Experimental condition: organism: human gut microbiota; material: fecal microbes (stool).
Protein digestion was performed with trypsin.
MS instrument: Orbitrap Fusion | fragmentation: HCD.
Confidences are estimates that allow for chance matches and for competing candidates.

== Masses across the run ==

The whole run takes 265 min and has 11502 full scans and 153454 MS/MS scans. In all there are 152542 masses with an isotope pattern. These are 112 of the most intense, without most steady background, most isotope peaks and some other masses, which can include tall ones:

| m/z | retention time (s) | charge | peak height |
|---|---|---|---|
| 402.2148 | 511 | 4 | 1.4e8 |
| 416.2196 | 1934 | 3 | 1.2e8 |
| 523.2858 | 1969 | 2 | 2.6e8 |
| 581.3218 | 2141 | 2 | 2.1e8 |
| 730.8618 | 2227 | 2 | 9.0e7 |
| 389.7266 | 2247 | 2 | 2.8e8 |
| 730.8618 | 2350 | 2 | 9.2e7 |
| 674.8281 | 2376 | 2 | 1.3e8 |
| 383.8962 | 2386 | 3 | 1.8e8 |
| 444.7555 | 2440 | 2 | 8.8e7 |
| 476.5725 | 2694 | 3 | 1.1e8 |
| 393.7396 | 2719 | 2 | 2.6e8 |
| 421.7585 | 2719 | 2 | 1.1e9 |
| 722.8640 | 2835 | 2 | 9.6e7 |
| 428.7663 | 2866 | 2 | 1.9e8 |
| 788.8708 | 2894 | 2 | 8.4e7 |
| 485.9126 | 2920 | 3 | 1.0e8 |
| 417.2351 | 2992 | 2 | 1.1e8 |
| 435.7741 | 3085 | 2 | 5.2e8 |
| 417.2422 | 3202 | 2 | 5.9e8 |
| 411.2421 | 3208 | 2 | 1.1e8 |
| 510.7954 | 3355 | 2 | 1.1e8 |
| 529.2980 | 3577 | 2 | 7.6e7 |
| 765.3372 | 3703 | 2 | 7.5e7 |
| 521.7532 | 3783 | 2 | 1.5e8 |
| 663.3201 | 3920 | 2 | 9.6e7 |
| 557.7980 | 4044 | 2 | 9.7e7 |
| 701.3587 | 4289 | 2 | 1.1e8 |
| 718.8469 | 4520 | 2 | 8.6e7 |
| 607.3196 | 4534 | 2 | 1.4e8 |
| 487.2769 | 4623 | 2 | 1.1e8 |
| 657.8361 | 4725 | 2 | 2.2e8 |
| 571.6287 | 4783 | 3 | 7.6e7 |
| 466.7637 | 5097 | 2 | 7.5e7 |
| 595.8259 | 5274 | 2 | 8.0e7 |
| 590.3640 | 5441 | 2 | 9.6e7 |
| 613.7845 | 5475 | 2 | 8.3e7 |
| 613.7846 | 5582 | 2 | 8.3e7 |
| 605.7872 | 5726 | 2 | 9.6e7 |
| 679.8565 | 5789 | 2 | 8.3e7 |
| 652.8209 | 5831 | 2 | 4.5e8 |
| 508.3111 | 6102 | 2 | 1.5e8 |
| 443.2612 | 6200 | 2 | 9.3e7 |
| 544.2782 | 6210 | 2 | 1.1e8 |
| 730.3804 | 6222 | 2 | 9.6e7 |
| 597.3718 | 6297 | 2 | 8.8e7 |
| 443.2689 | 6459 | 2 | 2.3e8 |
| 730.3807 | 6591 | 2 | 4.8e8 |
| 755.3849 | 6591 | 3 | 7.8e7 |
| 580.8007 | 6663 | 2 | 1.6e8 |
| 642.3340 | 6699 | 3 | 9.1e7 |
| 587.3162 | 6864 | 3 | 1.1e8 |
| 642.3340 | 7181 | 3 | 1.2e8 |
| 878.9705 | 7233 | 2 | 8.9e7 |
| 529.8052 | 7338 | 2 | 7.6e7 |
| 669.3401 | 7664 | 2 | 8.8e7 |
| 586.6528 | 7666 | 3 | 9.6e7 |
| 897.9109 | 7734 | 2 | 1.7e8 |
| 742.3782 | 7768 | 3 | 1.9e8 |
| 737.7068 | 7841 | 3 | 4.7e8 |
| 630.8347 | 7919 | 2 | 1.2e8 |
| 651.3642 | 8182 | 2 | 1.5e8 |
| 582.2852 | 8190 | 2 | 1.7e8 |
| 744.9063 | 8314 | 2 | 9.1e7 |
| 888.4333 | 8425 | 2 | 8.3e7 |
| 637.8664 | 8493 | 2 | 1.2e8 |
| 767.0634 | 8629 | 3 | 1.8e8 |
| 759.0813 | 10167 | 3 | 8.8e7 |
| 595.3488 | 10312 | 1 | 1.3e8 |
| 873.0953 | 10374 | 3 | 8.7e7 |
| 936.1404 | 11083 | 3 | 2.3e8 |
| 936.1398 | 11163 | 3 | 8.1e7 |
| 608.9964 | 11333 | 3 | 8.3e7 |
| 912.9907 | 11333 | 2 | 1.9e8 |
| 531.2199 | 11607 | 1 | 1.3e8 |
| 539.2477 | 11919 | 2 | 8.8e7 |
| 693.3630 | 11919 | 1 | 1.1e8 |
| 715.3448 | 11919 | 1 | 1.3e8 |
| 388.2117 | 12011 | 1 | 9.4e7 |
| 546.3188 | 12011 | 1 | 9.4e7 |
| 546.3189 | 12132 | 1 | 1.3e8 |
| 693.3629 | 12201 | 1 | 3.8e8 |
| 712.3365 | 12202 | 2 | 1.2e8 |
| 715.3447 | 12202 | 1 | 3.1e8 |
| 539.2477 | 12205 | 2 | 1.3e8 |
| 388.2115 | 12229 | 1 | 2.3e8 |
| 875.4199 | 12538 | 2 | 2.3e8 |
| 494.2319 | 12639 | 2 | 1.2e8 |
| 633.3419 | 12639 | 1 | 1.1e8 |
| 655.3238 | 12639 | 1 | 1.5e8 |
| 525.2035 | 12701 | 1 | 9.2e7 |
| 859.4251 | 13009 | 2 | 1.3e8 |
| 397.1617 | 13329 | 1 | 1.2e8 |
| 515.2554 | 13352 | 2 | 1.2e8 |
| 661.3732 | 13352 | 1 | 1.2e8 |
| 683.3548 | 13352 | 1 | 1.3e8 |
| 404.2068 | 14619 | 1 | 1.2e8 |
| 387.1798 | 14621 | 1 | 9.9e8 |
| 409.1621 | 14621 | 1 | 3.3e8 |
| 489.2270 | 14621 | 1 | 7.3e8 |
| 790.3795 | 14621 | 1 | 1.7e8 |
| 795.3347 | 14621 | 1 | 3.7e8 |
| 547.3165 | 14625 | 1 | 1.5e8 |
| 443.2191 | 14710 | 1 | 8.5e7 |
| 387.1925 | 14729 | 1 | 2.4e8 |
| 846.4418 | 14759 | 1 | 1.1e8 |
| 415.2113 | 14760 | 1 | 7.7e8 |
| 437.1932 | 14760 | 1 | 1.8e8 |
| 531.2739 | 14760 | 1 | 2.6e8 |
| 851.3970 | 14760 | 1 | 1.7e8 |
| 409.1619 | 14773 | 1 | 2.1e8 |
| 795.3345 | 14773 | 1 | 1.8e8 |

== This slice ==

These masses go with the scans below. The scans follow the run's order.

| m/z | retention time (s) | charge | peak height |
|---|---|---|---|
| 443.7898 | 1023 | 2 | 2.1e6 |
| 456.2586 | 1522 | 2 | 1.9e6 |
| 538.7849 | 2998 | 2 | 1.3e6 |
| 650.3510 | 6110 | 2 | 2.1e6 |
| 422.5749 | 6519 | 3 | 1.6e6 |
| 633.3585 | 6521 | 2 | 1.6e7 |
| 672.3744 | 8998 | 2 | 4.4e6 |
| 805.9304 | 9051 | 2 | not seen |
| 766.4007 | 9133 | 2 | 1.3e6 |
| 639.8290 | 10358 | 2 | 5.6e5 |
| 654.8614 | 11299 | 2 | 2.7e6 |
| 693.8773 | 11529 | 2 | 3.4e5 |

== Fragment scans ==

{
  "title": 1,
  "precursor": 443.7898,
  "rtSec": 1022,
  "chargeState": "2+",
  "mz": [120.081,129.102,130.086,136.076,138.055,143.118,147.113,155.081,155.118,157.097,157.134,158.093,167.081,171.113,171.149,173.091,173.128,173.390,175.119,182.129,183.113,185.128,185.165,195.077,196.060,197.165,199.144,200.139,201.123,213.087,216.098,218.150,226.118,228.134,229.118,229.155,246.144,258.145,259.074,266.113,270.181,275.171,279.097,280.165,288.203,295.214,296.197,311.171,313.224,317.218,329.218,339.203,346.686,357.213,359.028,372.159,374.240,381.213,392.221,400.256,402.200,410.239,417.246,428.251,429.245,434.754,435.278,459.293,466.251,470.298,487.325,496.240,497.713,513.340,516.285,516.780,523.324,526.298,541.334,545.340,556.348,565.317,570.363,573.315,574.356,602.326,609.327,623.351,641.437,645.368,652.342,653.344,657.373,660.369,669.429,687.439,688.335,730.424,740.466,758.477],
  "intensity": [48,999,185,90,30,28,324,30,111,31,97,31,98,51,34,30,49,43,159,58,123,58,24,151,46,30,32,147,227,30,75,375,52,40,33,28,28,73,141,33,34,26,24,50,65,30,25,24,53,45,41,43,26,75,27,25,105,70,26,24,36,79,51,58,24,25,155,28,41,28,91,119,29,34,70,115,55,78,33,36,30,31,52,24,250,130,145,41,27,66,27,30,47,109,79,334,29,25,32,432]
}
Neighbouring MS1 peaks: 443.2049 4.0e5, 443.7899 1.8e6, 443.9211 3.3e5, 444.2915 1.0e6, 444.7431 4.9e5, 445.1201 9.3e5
Peak labels: 147.113 [y1]; 218.150 [y2]; 317.218 [y3]; 374.240 [y4]; 487.325 [y5]; 574.356 [y6]; 687.439 [y7]; 758.477 [y8]; 200.139 [b2]; 313.224 [b3]; 400.256 [b4]; 513.340 [b5]; 570.363 [b6]; 669.429 [b7]; 740.466 [b8]; 129.102 [y1-H2O]; 130.086 [y1-NH3]; 201.123 [y2-NH3]; 357.213 [y4-NH3]; 470.298 [y5-NH3]; 556.348 [y6-H2O]; 182.129 [b2-H2O]; 183.113 [b2-NH3]; 295.214 [b3-H2O]; 296.197 [b3-NH3]; 641.437 [a7]; 435.278 [p-NH3++]; 143.118 [internal LG-CO]; 157.097 [internal GV]; 157.134 [internal AI-CO]; 171.113 [internal LG]; 185.128 [internal AI]; 228.134 [internal GVA]; 258.145 [internal SLG]; 270.181 [internal LGV]
Potential peptides:
  KAISLGVAK (0.99)

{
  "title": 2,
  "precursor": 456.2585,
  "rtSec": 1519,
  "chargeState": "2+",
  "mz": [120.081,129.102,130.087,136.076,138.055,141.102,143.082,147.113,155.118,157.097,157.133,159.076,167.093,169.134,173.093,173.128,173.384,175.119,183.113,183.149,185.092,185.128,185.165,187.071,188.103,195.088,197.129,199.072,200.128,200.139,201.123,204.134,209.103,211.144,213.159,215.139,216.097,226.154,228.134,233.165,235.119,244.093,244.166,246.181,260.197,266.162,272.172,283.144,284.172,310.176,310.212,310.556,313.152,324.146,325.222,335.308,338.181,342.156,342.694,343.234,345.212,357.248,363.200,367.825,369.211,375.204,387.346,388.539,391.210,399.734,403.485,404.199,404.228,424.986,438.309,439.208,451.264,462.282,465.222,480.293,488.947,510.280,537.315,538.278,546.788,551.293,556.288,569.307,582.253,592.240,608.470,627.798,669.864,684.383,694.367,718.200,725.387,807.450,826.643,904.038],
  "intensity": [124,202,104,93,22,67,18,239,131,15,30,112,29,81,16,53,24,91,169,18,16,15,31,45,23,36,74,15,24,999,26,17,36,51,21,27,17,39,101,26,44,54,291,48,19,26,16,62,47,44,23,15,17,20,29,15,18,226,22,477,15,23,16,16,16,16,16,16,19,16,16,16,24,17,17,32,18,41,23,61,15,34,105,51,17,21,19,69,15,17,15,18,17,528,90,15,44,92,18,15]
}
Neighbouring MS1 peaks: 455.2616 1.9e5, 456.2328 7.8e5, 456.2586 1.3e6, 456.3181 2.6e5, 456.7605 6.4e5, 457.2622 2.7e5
Peak labels: 147.113 [y1]; 246.181 [y2]; 343.234 [y3]; 480.293 [y4]; 537.315 [y5]; 684.383 [y6]; 342.694 [y6++]; 228.134 [b2]; 375.204 [b3]; 129.102 [y1-H2O]; 130.087 [y1-NH3]; 325.222 [y3-H2O]; 462.282 [y4-H2O]; 200.139 [a2]; 167.093 [internal GH-CO]; 169.134 [internal PV-CO]; 195.088 [internal GH]; 197.129 [internal PV]; 235.119 [internal HP]; 342.156 [internal FGH]; 391.210 [internal GHPV]; 439.208 [internal FGHP]; 120.081 [immonium F]
Potential peptides:
  NIFGHPVK (0.99)

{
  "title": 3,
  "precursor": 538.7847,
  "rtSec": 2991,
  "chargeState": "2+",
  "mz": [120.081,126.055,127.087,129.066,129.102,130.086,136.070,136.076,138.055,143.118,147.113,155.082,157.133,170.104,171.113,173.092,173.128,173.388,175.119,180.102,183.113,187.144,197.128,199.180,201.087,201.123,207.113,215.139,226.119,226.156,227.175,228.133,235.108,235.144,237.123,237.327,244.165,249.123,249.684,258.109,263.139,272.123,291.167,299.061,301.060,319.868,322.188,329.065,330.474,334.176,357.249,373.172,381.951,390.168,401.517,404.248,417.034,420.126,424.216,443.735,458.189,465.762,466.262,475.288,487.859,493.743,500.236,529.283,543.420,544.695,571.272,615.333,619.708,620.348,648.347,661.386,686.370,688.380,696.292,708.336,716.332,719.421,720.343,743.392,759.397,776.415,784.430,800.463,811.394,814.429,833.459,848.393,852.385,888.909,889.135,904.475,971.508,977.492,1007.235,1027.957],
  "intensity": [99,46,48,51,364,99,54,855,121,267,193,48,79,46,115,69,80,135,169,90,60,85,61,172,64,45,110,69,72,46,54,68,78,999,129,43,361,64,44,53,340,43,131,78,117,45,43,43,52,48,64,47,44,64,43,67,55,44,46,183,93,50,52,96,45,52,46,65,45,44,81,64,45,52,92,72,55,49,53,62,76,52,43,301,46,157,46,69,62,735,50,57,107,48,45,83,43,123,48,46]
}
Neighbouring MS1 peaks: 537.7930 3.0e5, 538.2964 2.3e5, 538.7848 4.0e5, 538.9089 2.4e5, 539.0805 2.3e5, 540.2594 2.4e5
Peak labels: 147.113 [y1]; 244.165 [y2]; 357.249 [y3]; 615.333 [y5]; 686.370 [y6]; 743.392 [y7]; 814.429 [y8]; 977.492 [y9]; 263.139 [b2]; 334.176 [b3]; 129.102 [y1-H2O]; 130.086 [y1-NH3]; 226.156 [y2-H2O]; 235.144 [a2]; 258.109 [internal GAE]; 136.076 [immonium Y]
Potential peptides:
  VYAGAEELPK (0.99)

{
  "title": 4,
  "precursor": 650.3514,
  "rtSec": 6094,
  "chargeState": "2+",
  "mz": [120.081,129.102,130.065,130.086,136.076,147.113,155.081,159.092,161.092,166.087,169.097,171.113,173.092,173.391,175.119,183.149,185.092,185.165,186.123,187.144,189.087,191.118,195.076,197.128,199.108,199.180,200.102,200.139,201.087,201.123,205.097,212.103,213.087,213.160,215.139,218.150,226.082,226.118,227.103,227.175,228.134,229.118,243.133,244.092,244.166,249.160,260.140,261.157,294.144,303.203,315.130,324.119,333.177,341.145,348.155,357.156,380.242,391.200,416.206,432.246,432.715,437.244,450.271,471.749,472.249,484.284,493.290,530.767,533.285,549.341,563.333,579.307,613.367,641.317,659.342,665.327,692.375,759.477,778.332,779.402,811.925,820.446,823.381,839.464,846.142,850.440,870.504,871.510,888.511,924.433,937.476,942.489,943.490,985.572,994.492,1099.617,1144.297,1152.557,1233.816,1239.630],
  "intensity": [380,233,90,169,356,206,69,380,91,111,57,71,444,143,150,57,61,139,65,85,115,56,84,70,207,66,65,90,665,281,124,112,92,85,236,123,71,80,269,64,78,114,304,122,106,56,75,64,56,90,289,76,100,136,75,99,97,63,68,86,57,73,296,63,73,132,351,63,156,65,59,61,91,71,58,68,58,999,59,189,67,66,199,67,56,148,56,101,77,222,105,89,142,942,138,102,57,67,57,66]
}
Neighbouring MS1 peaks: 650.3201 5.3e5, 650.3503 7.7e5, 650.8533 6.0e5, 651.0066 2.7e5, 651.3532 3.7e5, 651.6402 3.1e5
Peak labels: 147.113 [y1]; 303.203 [y3]; 450.271 [y4]; 549.341 [y5]; 759.477 [y7]; 380.242 [y7++]; 888.511 [y8]; 985.572 [y9]; 493.290 [y9++]; 1099.617 [y10]; 201.087 [b2]; 315.130 [b3]; 129.102 [y1-H2O]; 130.086 [y1-NH3]; 870.504 [y8-H2O]; 484.284 [y9-H2O++]; 173.092 [a2]; 341.145 [internal ENP]; 613.367 [internal PLVFGV]; 120.081 [immonium F]
Potential peptides:
  AENPEPLVFGVK (0.99)

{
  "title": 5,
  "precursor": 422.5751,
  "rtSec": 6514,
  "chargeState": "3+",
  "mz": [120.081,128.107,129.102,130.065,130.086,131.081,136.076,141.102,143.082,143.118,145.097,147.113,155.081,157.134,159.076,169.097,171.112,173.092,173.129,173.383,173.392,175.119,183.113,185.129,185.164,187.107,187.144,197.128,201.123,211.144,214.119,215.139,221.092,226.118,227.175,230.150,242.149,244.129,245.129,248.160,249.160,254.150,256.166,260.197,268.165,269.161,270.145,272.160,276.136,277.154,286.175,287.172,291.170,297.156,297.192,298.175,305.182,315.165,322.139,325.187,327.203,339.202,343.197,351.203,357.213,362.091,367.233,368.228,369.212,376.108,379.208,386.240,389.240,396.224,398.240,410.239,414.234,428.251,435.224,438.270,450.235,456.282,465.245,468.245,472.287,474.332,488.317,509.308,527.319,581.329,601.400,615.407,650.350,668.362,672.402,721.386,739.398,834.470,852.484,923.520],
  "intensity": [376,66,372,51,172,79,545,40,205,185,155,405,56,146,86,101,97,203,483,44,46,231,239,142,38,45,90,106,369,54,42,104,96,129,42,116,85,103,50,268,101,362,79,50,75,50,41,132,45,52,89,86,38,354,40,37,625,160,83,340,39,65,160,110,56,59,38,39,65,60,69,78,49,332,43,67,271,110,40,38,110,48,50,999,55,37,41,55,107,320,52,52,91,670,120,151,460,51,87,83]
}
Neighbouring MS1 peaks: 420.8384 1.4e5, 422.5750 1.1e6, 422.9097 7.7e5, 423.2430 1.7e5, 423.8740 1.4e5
Peak labels: 147.113 [y1]; 248.160 [y2]; 305.182 [y3]; 468.245 [y4]; 581.329 [y5]; 291.170 [y5++]; 668.362 [y6]; 739.398 [y7]; 852.484 [y8]; 923.520 [y9]; 143.082 [b2]; 242.149 [b3]; 343.197 [b4]; 414.234 [b5]; 527.319 [b6]; 129.102 [y1-H2O]; 130.086 [y1-NH3]; 230.150 [y2-H2O]; 287.172 [y3-H2O]; 450.235 [y4-H2O]; 650.350 [y6-H2O]; 721.386 [y7-H2O]; 834.470 [y8-H2O]; 325.187 [b4-H2O]; 396.224 [b5-H2O]; 509.308 [b6-H2O]; 386.240 [a5]; 131.081 [internal AS-CO]; 143.118 [internal AV-CO]; 145.097 [internal TA-CO]; 155.081 [internal TA-H2O]; 157.134 [internal AL-CO]; 159.076 [internal AS]; 171.112 [internal AV]; 173.092 [internal TA]; 173.129 [internal VT-CO]; 183.113 [internal VT-H2O]; 185.129 [internal AL]; 201.123 [internal VT]; 221.092 [internal YG]; 249.160 [internal LY-CO]; 254.150 [internal AVT-H2O]; 256.166 [internal ALA]; 268.165 [internal TAL-H2O]; 272.160 [internal AVT]; 277.154 [internal LY]; 286.175 [internal TAL]; 322.139 [internal YGT]; 357.213 [internal TALA]; 435.224 [internal ASLY]; 136.076 [immonium Y]
Potential peptides:
  AAVTALASLYGTK (0.99)

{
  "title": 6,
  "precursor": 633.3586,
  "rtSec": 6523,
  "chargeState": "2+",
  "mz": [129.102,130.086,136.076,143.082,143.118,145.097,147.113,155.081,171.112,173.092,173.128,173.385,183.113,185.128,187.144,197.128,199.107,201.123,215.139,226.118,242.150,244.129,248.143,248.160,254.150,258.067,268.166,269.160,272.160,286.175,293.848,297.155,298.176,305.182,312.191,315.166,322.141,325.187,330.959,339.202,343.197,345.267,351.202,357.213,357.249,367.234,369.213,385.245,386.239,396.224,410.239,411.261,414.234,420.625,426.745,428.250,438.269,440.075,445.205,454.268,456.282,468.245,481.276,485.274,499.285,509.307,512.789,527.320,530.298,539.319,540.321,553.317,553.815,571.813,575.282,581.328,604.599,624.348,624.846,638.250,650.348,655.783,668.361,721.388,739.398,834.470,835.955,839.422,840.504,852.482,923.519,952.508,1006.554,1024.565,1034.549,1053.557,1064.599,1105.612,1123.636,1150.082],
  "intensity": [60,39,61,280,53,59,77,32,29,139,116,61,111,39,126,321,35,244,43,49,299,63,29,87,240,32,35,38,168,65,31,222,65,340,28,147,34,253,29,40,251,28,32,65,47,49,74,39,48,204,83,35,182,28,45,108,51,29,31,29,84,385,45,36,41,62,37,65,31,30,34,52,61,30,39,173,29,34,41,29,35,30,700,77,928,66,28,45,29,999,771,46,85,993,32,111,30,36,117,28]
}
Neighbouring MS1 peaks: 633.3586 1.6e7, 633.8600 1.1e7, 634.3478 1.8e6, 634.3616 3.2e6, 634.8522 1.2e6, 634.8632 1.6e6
Same neutral mass as scan 5, at another charge and at about the same time. Shared peaks include that scan's y2, y3, y4, y5, y6, y7, y8 and y9.
Peak labels: 147.113 [y1]; 248.160 [y2]; 305.182 [y3]; 468.245 [y4]; 581.328 [y5]; 668.361 [y6]; 739.398 [y7]; 852.482 [y8]; 426.745 [y8++]; 923.519 [y9]; 1024.565 [y10]; 512.789 [y10++]; 1123.636 [y11]; 143.082 [b2]; 242.150 [b3]; 343.197 [b4]; 414.234 [b5]; 527.320 [b6]; 129.102 [y1-H2O]; 130.086 [y1-NH3]; 650.348 [y6-H2O]; 721.388 [y7-H2O]; 834.470 [y8-H2O]; 1006.554 [y10-H2O]; 553.317 [y11-H2O++]; 325.187 [b4-H2O]; 396.224 [b5-H2O]; 509.307 [b6-H2O]; 386.239 [a5]; 624.348 [p-H2O++]; 624.846 [p-NH3++]; 143.118 [internal AV-CO]; 145.097 [internal TA-CO]; 155.081 [internal TA-H2O]; 171.112 [internal AV]; 173.092 [internal TA]; 173.128 [internal VT-CO]; 183.113 [internal VT-H2O]; 185.128 [internal AL]; 201.123 [internal VT]; 254.150 [internal AVT-H2O]; 268.166 [internal TAL-H2O]; 272.160 [internal AVT]; 286.175 [internal TAL]; 322.141 [internal YGT]; 357.213 [internal TALA]; 385.245 [internal VTAL]; 136.076 [immonium Y]; 553.815 [y11-H2O++ isotope]
Potential peptides:
  AAVTALASLYGTK (0.99)

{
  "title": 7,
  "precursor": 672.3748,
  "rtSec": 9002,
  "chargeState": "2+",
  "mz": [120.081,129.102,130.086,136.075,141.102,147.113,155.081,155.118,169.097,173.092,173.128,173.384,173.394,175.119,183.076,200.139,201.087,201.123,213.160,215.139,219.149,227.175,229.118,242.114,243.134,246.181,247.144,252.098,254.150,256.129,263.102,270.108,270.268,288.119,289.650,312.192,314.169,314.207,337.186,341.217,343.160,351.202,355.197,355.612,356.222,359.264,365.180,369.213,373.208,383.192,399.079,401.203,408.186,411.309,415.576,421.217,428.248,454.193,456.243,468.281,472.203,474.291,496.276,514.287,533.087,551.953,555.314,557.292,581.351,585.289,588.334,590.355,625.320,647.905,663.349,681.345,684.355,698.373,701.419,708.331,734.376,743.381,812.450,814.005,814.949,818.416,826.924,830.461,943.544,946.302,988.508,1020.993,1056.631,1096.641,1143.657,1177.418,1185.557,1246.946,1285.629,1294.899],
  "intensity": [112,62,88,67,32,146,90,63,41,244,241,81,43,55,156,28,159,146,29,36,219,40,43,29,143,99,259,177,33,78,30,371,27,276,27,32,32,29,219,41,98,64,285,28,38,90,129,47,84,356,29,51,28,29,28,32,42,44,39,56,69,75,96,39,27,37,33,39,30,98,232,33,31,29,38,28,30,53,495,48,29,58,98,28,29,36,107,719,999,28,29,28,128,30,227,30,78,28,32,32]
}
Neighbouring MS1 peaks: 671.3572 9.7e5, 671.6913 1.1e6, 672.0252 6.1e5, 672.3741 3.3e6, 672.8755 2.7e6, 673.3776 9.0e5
Peak labels: 147.113 [y1]; 246.181 [y2]; 359.264 [y3]; 474.291 [y4]; 588.334 [y5]; 701.419 [y6]; 830.461 [y7]; 943.544 [y8]; 1056.631 [y9]; 1143.657 [y10]; 201.087 [b2]; 288.119 [b3]; 401.203 [b4]; 514.287 [b5]; 129.102 [y1-H2O]; 130.086 [y1-NH3]; 812.450 [y7-H2O]; 183.076 [b2-H2O]; 270.108 [b3-H2O]; 383.192 [b4-H2O]; 496.276 [b5-H2O]; 625.320 [b6-H2O]; 173.092 [a2]; 373.208 [a4]; 173.128 [internal SI-CO]; 201.123 [internal SI]; 213.160 [internal LV]; 215.139 [internal LE-CO]; 227.175 [internal IL]; 229.118 [internal DL]; 243.134 [internal LE]; 314.207 [internal SIL]; 343.160 [internal LND]; 456.243 [internal LNDL]; 472.203 [internal ELND]
Potential peptides:
  EASILELNDLVK (0.99)

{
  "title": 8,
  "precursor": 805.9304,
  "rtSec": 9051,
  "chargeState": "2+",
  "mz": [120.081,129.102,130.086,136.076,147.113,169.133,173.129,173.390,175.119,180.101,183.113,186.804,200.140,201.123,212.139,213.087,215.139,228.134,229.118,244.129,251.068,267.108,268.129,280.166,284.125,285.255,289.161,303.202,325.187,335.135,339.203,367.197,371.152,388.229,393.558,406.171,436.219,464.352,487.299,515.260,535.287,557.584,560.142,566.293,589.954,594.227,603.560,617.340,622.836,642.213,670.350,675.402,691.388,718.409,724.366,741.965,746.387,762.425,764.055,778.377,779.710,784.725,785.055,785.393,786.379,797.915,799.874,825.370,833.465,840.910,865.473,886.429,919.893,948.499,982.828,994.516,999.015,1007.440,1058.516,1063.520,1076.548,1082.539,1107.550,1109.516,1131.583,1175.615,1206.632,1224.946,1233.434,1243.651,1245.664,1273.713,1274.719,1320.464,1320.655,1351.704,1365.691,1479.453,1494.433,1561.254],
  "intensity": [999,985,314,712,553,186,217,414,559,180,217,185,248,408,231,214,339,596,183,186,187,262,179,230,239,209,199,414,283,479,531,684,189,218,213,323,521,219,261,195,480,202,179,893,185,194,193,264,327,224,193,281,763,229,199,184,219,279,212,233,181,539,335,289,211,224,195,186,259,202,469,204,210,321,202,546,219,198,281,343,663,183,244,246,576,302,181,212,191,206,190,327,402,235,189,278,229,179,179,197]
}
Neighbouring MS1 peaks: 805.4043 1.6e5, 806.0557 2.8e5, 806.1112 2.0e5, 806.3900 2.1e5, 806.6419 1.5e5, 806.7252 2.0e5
Peak labels: 147.113 [y1]; 303.202 [y3]; 718.409 [y7]; 865.473 [y8]; 994.516 [y9]; 1131.583 [y10]; 566.293 [y10++]; 622.836 [y11++]; 268.129 [b3]; 367.197 [b4]; 617.340 [b6]; 746.387 [b7]; 1365.691 [b13]; 129.102 [y1-H2O]; 130.086 [y1-NH3]; 1063.520 [b10-H2O]; 724.366 [b14-NH3++]; 183.113 [a2]; 339.203 [a4]; 120.081 [immonium F]
Potential peptides:
  ID(-h2o)GVLHEFSTVQGVK (0.60)
  something else (0.40)

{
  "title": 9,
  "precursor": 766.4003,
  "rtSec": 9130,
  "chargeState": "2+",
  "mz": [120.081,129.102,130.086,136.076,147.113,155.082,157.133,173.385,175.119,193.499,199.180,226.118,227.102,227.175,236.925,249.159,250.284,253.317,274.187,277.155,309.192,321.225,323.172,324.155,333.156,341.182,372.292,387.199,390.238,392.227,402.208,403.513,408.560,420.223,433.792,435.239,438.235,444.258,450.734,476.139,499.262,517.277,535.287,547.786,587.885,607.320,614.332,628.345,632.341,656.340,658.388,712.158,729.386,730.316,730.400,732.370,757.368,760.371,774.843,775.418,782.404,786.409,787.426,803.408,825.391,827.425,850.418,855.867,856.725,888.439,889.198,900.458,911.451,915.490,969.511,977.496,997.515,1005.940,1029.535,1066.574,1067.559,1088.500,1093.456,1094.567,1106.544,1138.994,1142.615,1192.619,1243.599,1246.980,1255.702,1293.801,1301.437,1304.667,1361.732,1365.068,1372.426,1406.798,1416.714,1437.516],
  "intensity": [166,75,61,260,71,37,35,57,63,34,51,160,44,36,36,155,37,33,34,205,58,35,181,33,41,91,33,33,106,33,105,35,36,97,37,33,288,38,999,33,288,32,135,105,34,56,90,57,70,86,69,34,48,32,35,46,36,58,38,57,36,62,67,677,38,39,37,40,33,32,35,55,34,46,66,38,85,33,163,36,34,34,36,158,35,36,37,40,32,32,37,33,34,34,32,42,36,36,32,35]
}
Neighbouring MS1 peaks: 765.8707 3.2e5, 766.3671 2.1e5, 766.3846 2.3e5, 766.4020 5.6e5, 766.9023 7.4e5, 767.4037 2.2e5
Peak labels: 341.182 [y3]; 438.235 [y4]; 535.287 [y5]; 632.341 [y6]; 729.386 [y7]; 656.340 [b7]; 803.408 [b8]; 900.458 [b9]; 997.515 [b10]; 1094.567 [b11]; 226.118 [y2-H2O]; 227.102 [y2-NH3]; 323.172 [y3-H2O]; 324.155 [y3-NH3]; 420.223 [y4-H2O]; 1029.535 [y10-NH3]; 628.345 [a7]; 775.418 [a8]; 1066.574 [a11]; 517.277 [internal PPPPQ]; 614.332 [internal PPPPPQ]; 120.081 [immonium F]; 136.076 [immonium Y]
Potential peptides:
  APYGPGIFPPPPPQP (0.98)

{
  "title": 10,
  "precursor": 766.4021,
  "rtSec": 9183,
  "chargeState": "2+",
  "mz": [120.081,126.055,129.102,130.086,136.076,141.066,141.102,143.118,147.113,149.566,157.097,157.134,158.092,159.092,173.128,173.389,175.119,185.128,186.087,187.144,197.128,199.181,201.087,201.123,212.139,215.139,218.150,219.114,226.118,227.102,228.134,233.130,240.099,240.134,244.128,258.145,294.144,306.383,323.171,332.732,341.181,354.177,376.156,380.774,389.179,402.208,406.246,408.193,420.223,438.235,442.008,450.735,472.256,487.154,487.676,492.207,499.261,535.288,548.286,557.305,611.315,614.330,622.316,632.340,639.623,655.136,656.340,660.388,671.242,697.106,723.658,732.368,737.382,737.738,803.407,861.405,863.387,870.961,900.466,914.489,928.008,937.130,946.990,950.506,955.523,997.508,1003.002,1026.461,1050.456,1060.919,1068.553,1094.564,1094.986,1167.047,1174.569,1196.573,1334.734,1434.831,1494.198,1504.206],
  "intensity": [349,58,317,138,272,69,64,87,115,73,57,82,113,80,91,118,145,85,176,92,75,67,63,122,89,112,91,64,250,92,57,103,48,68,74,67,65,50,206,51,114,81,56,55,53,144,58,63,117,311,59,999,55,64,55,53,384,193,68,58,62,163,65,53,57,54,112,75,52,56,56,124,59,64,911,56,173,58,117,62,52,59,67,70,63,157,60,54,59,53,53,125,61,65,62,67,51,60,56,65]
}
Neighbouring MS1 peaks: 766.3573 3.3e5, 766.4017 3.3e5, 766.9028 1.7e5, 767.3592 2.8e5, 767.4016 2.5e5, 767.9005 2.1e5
The same precursor as scan 9. The peaks in common include that scan's b8, b9, b10, b11, y3, y4, y5 and y6.
Peak labels: 244.128 [y2]; 341.181 [y3]; 438.235 [y4]; 535.288 [y5]; 632.340 [y6]; 389.179 [b4]; 656.340 [b7]; 803.407 [b8]; 900.466 [b9]; 997.508 [b10]; 1094.564 [b11]; 226.118 [y2-H2O]; 227.102 [y2-NH3]; 323.171 [y3-H2O]; 420.223 [y4-H2O]; 141.102 [a2]; 614.330 [internal PPPPPQ]; 120.081 [immonium F]; 136.076 [immonium Y]
Potential peptides:
  APYGPGIFPPPPPQP (0.99)

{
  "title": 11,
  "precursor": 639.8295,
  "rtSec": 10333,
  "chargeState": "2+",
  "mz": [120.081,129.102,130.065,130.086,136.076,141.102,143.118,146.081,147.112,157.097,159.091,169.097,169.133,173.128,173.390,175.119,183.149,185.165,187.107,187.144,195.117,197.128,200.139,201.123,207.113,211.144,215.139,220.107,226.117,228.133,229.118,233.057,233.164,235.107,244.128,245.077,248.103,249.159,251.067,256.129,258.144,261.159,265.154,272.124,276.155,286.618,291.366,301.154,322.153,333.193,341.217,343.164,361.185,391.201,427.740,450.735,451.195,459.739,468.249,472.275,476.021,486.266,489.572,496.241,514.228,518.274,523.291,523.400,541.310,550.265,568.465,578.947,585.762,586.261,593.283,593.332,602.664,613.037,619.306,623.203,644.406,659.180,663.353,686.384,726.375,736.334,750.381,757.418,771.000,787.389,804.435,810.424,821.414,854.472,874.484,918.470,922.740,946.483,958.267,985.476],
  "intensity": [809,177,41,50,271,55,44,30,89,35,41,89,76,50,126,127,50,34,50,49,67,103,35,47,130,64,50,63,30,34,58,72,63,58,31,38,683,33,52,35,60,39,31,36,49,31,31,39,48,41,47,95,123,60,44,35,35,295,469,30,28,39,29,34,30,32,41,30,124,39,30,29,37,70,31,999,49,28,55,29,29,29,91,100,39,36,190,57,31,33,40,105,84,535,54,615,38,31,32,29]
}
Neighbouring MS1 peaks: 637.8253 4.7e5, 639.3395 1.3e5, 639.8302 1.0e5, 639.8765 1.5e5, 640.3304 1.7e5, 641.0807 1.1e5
Peak labels: 175.119 [y1]; 322.153 [y2]; 451.195 [y3]; 550.265 [y4]; 663.353 [y5]; 750.381 [y6]; 821.414 [y7]; 918.470 [y8]; 459.739 [y8++]; 248.103 [b2]; 361.185 [b3]; 486.266 [y4-CH4SO]; 686.384 [y6-CH4SO]; 757.418 [y7-CH4SO]; 854.472 [y8-CH4SO]; 427.740 [y8-CH4SO++]; 450.735 [y8-H2O++]; 220.107 [a2]; 333.193 [a3]; 256.129 [internal PAS]; 120.081 [immonium F]
Potential peptides:
  (carb)-GFLPASLVEM(ox)R (0.80)
  something else (0.20)

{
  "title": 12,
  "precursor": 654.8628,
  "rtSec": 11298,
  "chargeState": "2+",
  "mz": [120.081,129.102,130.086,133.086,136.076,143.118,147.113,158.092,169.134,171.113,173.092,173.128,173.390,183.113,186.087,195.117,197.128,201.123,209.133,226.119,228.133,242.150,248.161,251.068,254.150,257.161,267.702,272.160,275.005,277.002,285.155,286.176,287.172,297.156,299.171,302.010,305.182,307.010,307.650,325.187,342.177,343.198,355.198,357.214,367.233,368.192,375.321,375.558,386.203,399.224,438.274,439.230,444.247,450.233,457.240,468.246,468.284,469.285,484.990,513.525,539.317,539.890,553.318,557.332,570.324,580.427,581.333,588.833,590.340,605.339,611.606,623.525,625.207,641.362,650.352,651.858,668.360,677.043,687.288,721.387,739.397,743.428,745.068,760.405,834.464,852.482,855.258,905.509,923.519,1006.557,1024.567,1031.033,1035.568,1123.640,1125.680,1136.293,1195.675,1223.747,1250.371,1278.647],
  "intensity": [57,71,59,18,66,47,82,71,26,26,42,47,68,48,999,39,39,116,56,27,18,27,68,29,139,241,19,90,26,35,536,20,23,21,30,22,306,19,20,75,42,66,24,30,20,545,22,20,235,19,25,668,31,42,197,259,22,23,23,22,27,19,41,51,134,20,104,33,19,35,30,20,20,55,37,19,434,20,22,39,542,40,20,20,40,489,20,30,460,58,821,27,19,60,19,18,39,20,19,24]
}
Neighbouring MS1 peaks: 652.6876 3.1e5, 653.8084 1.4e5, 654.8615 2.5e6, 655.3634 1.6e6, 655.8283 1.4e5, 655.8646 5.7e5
Compared with scan 5, the neutral mass is about 43.01 Da heavier. Recurring here: scan 5's y2, y3, y4, y5, y6, y7, y8 and y9. Shifted by that mass: that scan's b2 to 186.087, b3 to 285.155, b4 to 386.203, b5 to 457.240, b6 to 570.324.
Peak labels: 147.113 [y1]; 248.161 [y2]; 305.182 [y3]; 468.246 [y4]; 581.333 [y5]; 668.360 [y6]; 739.397 [y7]; 852.482 [y8]; 923.519 [y9]; 1024.567 [y10]; 1123.640 [y11]; 186.087 [b2]; 285.155 [b3]; 386.203 [b4]; 457.240 [b5]; 570.324 [b6]; 641.362 [b7]; 129.102 [y1-H2O]; 130.086 [y1-NH3]; 287.172 [y3-H2O]; 450.233 [y4-H2O]; 650.352 [y6-H2O]; 721.387 [y7-H2O]; 834.464 [y8-H2O]; 905.509 [y9-H2O]; 1006.557 [y10-H2O]; 553.318 [y11-H2O++]; 588.833 [y12-H2O++]; 368.192 [b4-H2O]; 439.230 [b5-H2O]; 158.092 [a2]; 257.161 [a3]; 143.118 [internal AV-CO]; 171.113 [internal AV]; 173.092 [internal TA]; 173.128 [internal VT-CO]; 183.113 [internal VT-H2O]; 201.123 [internal VT]; 254.150 [internal AVT-H2O]; 272.160 [internal AVT]; 286.176 [internal TAL]; 343.198 [internal AVTA]; 357.214 [internal TALA]; 136.076 [immonium Y]
Potential peptides:
  (carb)-AAVTALASLYGTK (0.90)

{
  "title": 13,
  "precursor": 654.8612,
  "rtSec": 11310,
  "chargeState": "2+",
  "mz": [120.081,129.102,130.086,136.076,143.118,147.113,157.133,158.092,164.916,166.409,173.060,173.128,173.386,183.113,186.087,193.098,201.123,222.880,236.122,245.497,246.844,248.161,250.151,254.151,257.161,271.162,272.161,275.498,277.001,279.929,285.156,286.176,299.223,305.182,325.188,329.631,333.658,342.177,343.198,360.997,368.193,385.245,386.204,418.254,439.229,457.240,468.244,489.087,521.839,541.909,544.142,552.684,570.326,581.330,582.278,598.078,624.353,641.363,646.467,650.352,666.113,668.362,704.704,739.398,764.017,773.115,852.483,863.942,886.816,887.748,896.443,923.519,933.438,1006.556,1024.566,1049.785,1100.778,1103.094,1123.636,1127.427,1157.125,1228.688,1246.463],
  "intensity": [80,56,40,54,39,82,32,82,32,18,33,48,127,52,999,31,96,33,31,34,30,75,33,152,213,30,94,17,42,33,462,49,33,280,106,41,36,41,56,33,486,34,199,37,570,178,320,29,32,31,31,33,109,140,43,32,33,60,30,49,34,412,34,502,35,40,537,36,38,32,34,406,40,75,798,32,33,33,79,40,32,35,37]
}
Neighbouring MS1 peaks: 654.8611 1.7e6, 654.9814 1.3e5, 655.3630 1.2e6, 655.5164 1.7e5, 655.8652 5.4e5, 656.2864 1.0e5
Same precursor as scan 12 and at about the same time. Recurring here: that scan's y4, y5, y6, y7, y8, y9, y10 and y11.
Peak labels: 147.113 [y1]; 248.161 [y2]; 305.182 [y3]; 468.244 [y4]; 581.330 [y5]; 668.362 [y6]; 739.398 [y7]; 852.483 [y8]; 923.519 [y9]; 1024.566 [y10]; 1123.636 [y11]; 186.087 [b2]; 285.156 [b3]; 386.204 [b4]; 457.240 [b5]; 570.326 [b6]; 641.363 [b7]; 129.102 [y1-H2O]; 130.086 [y1-NH3]; 650.352 [y6-H2O]; 1006.556 [y10-H2O]; 368.193 [b4-H2O]; 439.229 [b5-H2O]; 158.092 [a2]; 257.161 [a3]; 173.128 [internal VT-CO]; 183.113 [internal VT-H2O]; 201.123 [internal VT]; 254.151 [internal AVT-H2O]; 272.161 [internal AVT]; 286.176 [internal TAL]; 343.198 [internal AVTA]; 385.245 [internal VTAL]; 136.076 [immonium Y]
Potential peptides:
  (carb)-AAVTALASLYGTK (0.90)

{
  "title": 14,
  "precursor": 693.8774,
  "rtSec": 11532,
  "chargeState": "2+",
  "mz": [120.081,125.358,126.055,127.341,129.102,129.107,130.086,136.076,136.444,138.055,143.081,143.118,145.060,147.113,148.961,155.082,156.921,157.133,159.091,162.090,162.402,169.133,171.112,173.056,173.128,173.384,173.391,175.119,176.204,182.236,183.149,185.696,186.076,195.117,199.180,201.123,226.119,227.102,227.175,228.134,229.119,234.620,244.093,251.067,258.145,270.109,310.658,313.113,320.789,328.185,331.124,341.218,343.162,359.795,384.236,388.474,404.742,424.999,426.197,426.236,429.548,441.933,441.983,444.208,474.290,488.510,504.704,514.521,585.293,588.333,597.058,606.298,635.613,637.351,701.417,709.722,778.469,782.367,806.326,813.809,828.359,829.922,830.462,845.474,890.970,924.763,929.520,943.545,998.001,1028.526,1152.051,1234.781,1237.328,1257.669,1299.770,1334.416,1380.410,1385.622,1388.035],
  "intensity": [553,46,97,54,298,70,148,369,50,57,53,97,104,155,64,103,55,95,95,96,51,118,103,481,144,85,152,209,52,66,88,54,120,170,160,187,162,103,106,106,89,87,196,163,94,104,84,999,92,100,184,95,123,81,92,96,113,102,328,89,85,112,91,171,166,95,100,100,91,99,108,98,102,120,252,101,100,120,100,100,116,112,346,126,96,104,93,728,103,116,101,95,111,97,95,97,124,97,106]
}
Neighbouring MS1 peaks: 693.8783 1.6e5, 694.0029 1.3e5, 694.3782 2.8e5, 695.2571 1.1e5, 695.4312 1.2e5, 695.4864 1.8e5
Against scan 7, this peptide measures about 43.01 Da heavier. Recurring here: that scan's y1, y4, y5, y6, y7 and y8. Shifted by that mass: scan 7's b2 to 244.093, b3 to 331.124, b4 to 444.208.
Peak labels: 147.113 [y1]; 474.290 [y4]; 588.333 [y5]; 701.417 [y6]; 830.462 [y7]; 943.545 [y8]; 173.056 [b1]; 244.093 [b2]; 331.124 [b3]; 444.208 [b4]; 129.102 [y1-H2O]; 130.086 [y1-NH3]; 313.113 [b3-H2O]; 426.197 [b4-H2O]; 145.060 [a1]; 328.185 [internal DLV]; 343.162 [internal LND]
Potential peptides:
  (carb)-EASILELNDLVK (0.90)

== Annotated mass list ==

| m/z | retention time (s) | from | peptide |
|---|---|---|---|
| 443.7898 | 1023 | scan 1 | KAISLGVAK |
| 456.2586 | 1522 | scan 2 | NIFGHPVK |
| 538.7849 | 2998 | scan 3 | VYAGAEELPK |
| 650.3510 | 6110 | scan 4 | AENPEPLVFGVK |
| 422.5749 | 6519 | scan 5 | AAVTALASLYGTK |
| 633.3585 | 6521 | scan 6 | AAVTALASLYGTK |
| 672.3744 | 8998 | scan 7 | EASILELNDLVK |
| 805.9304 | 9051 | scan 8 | ID(-h2o)GVLHEFSTVQGVK (uncertain) |
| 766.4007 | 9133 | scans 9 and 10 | APYGPGIFPPPPPQP |
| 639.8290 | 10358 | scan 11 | (carb)-GFLPASLVEM(ox)R (uncertain) |
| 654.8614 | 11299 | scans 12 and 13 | (carb)-AAVTALASLYGTK |
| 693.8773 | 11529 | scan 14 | (carb)-EASILELNDLVK |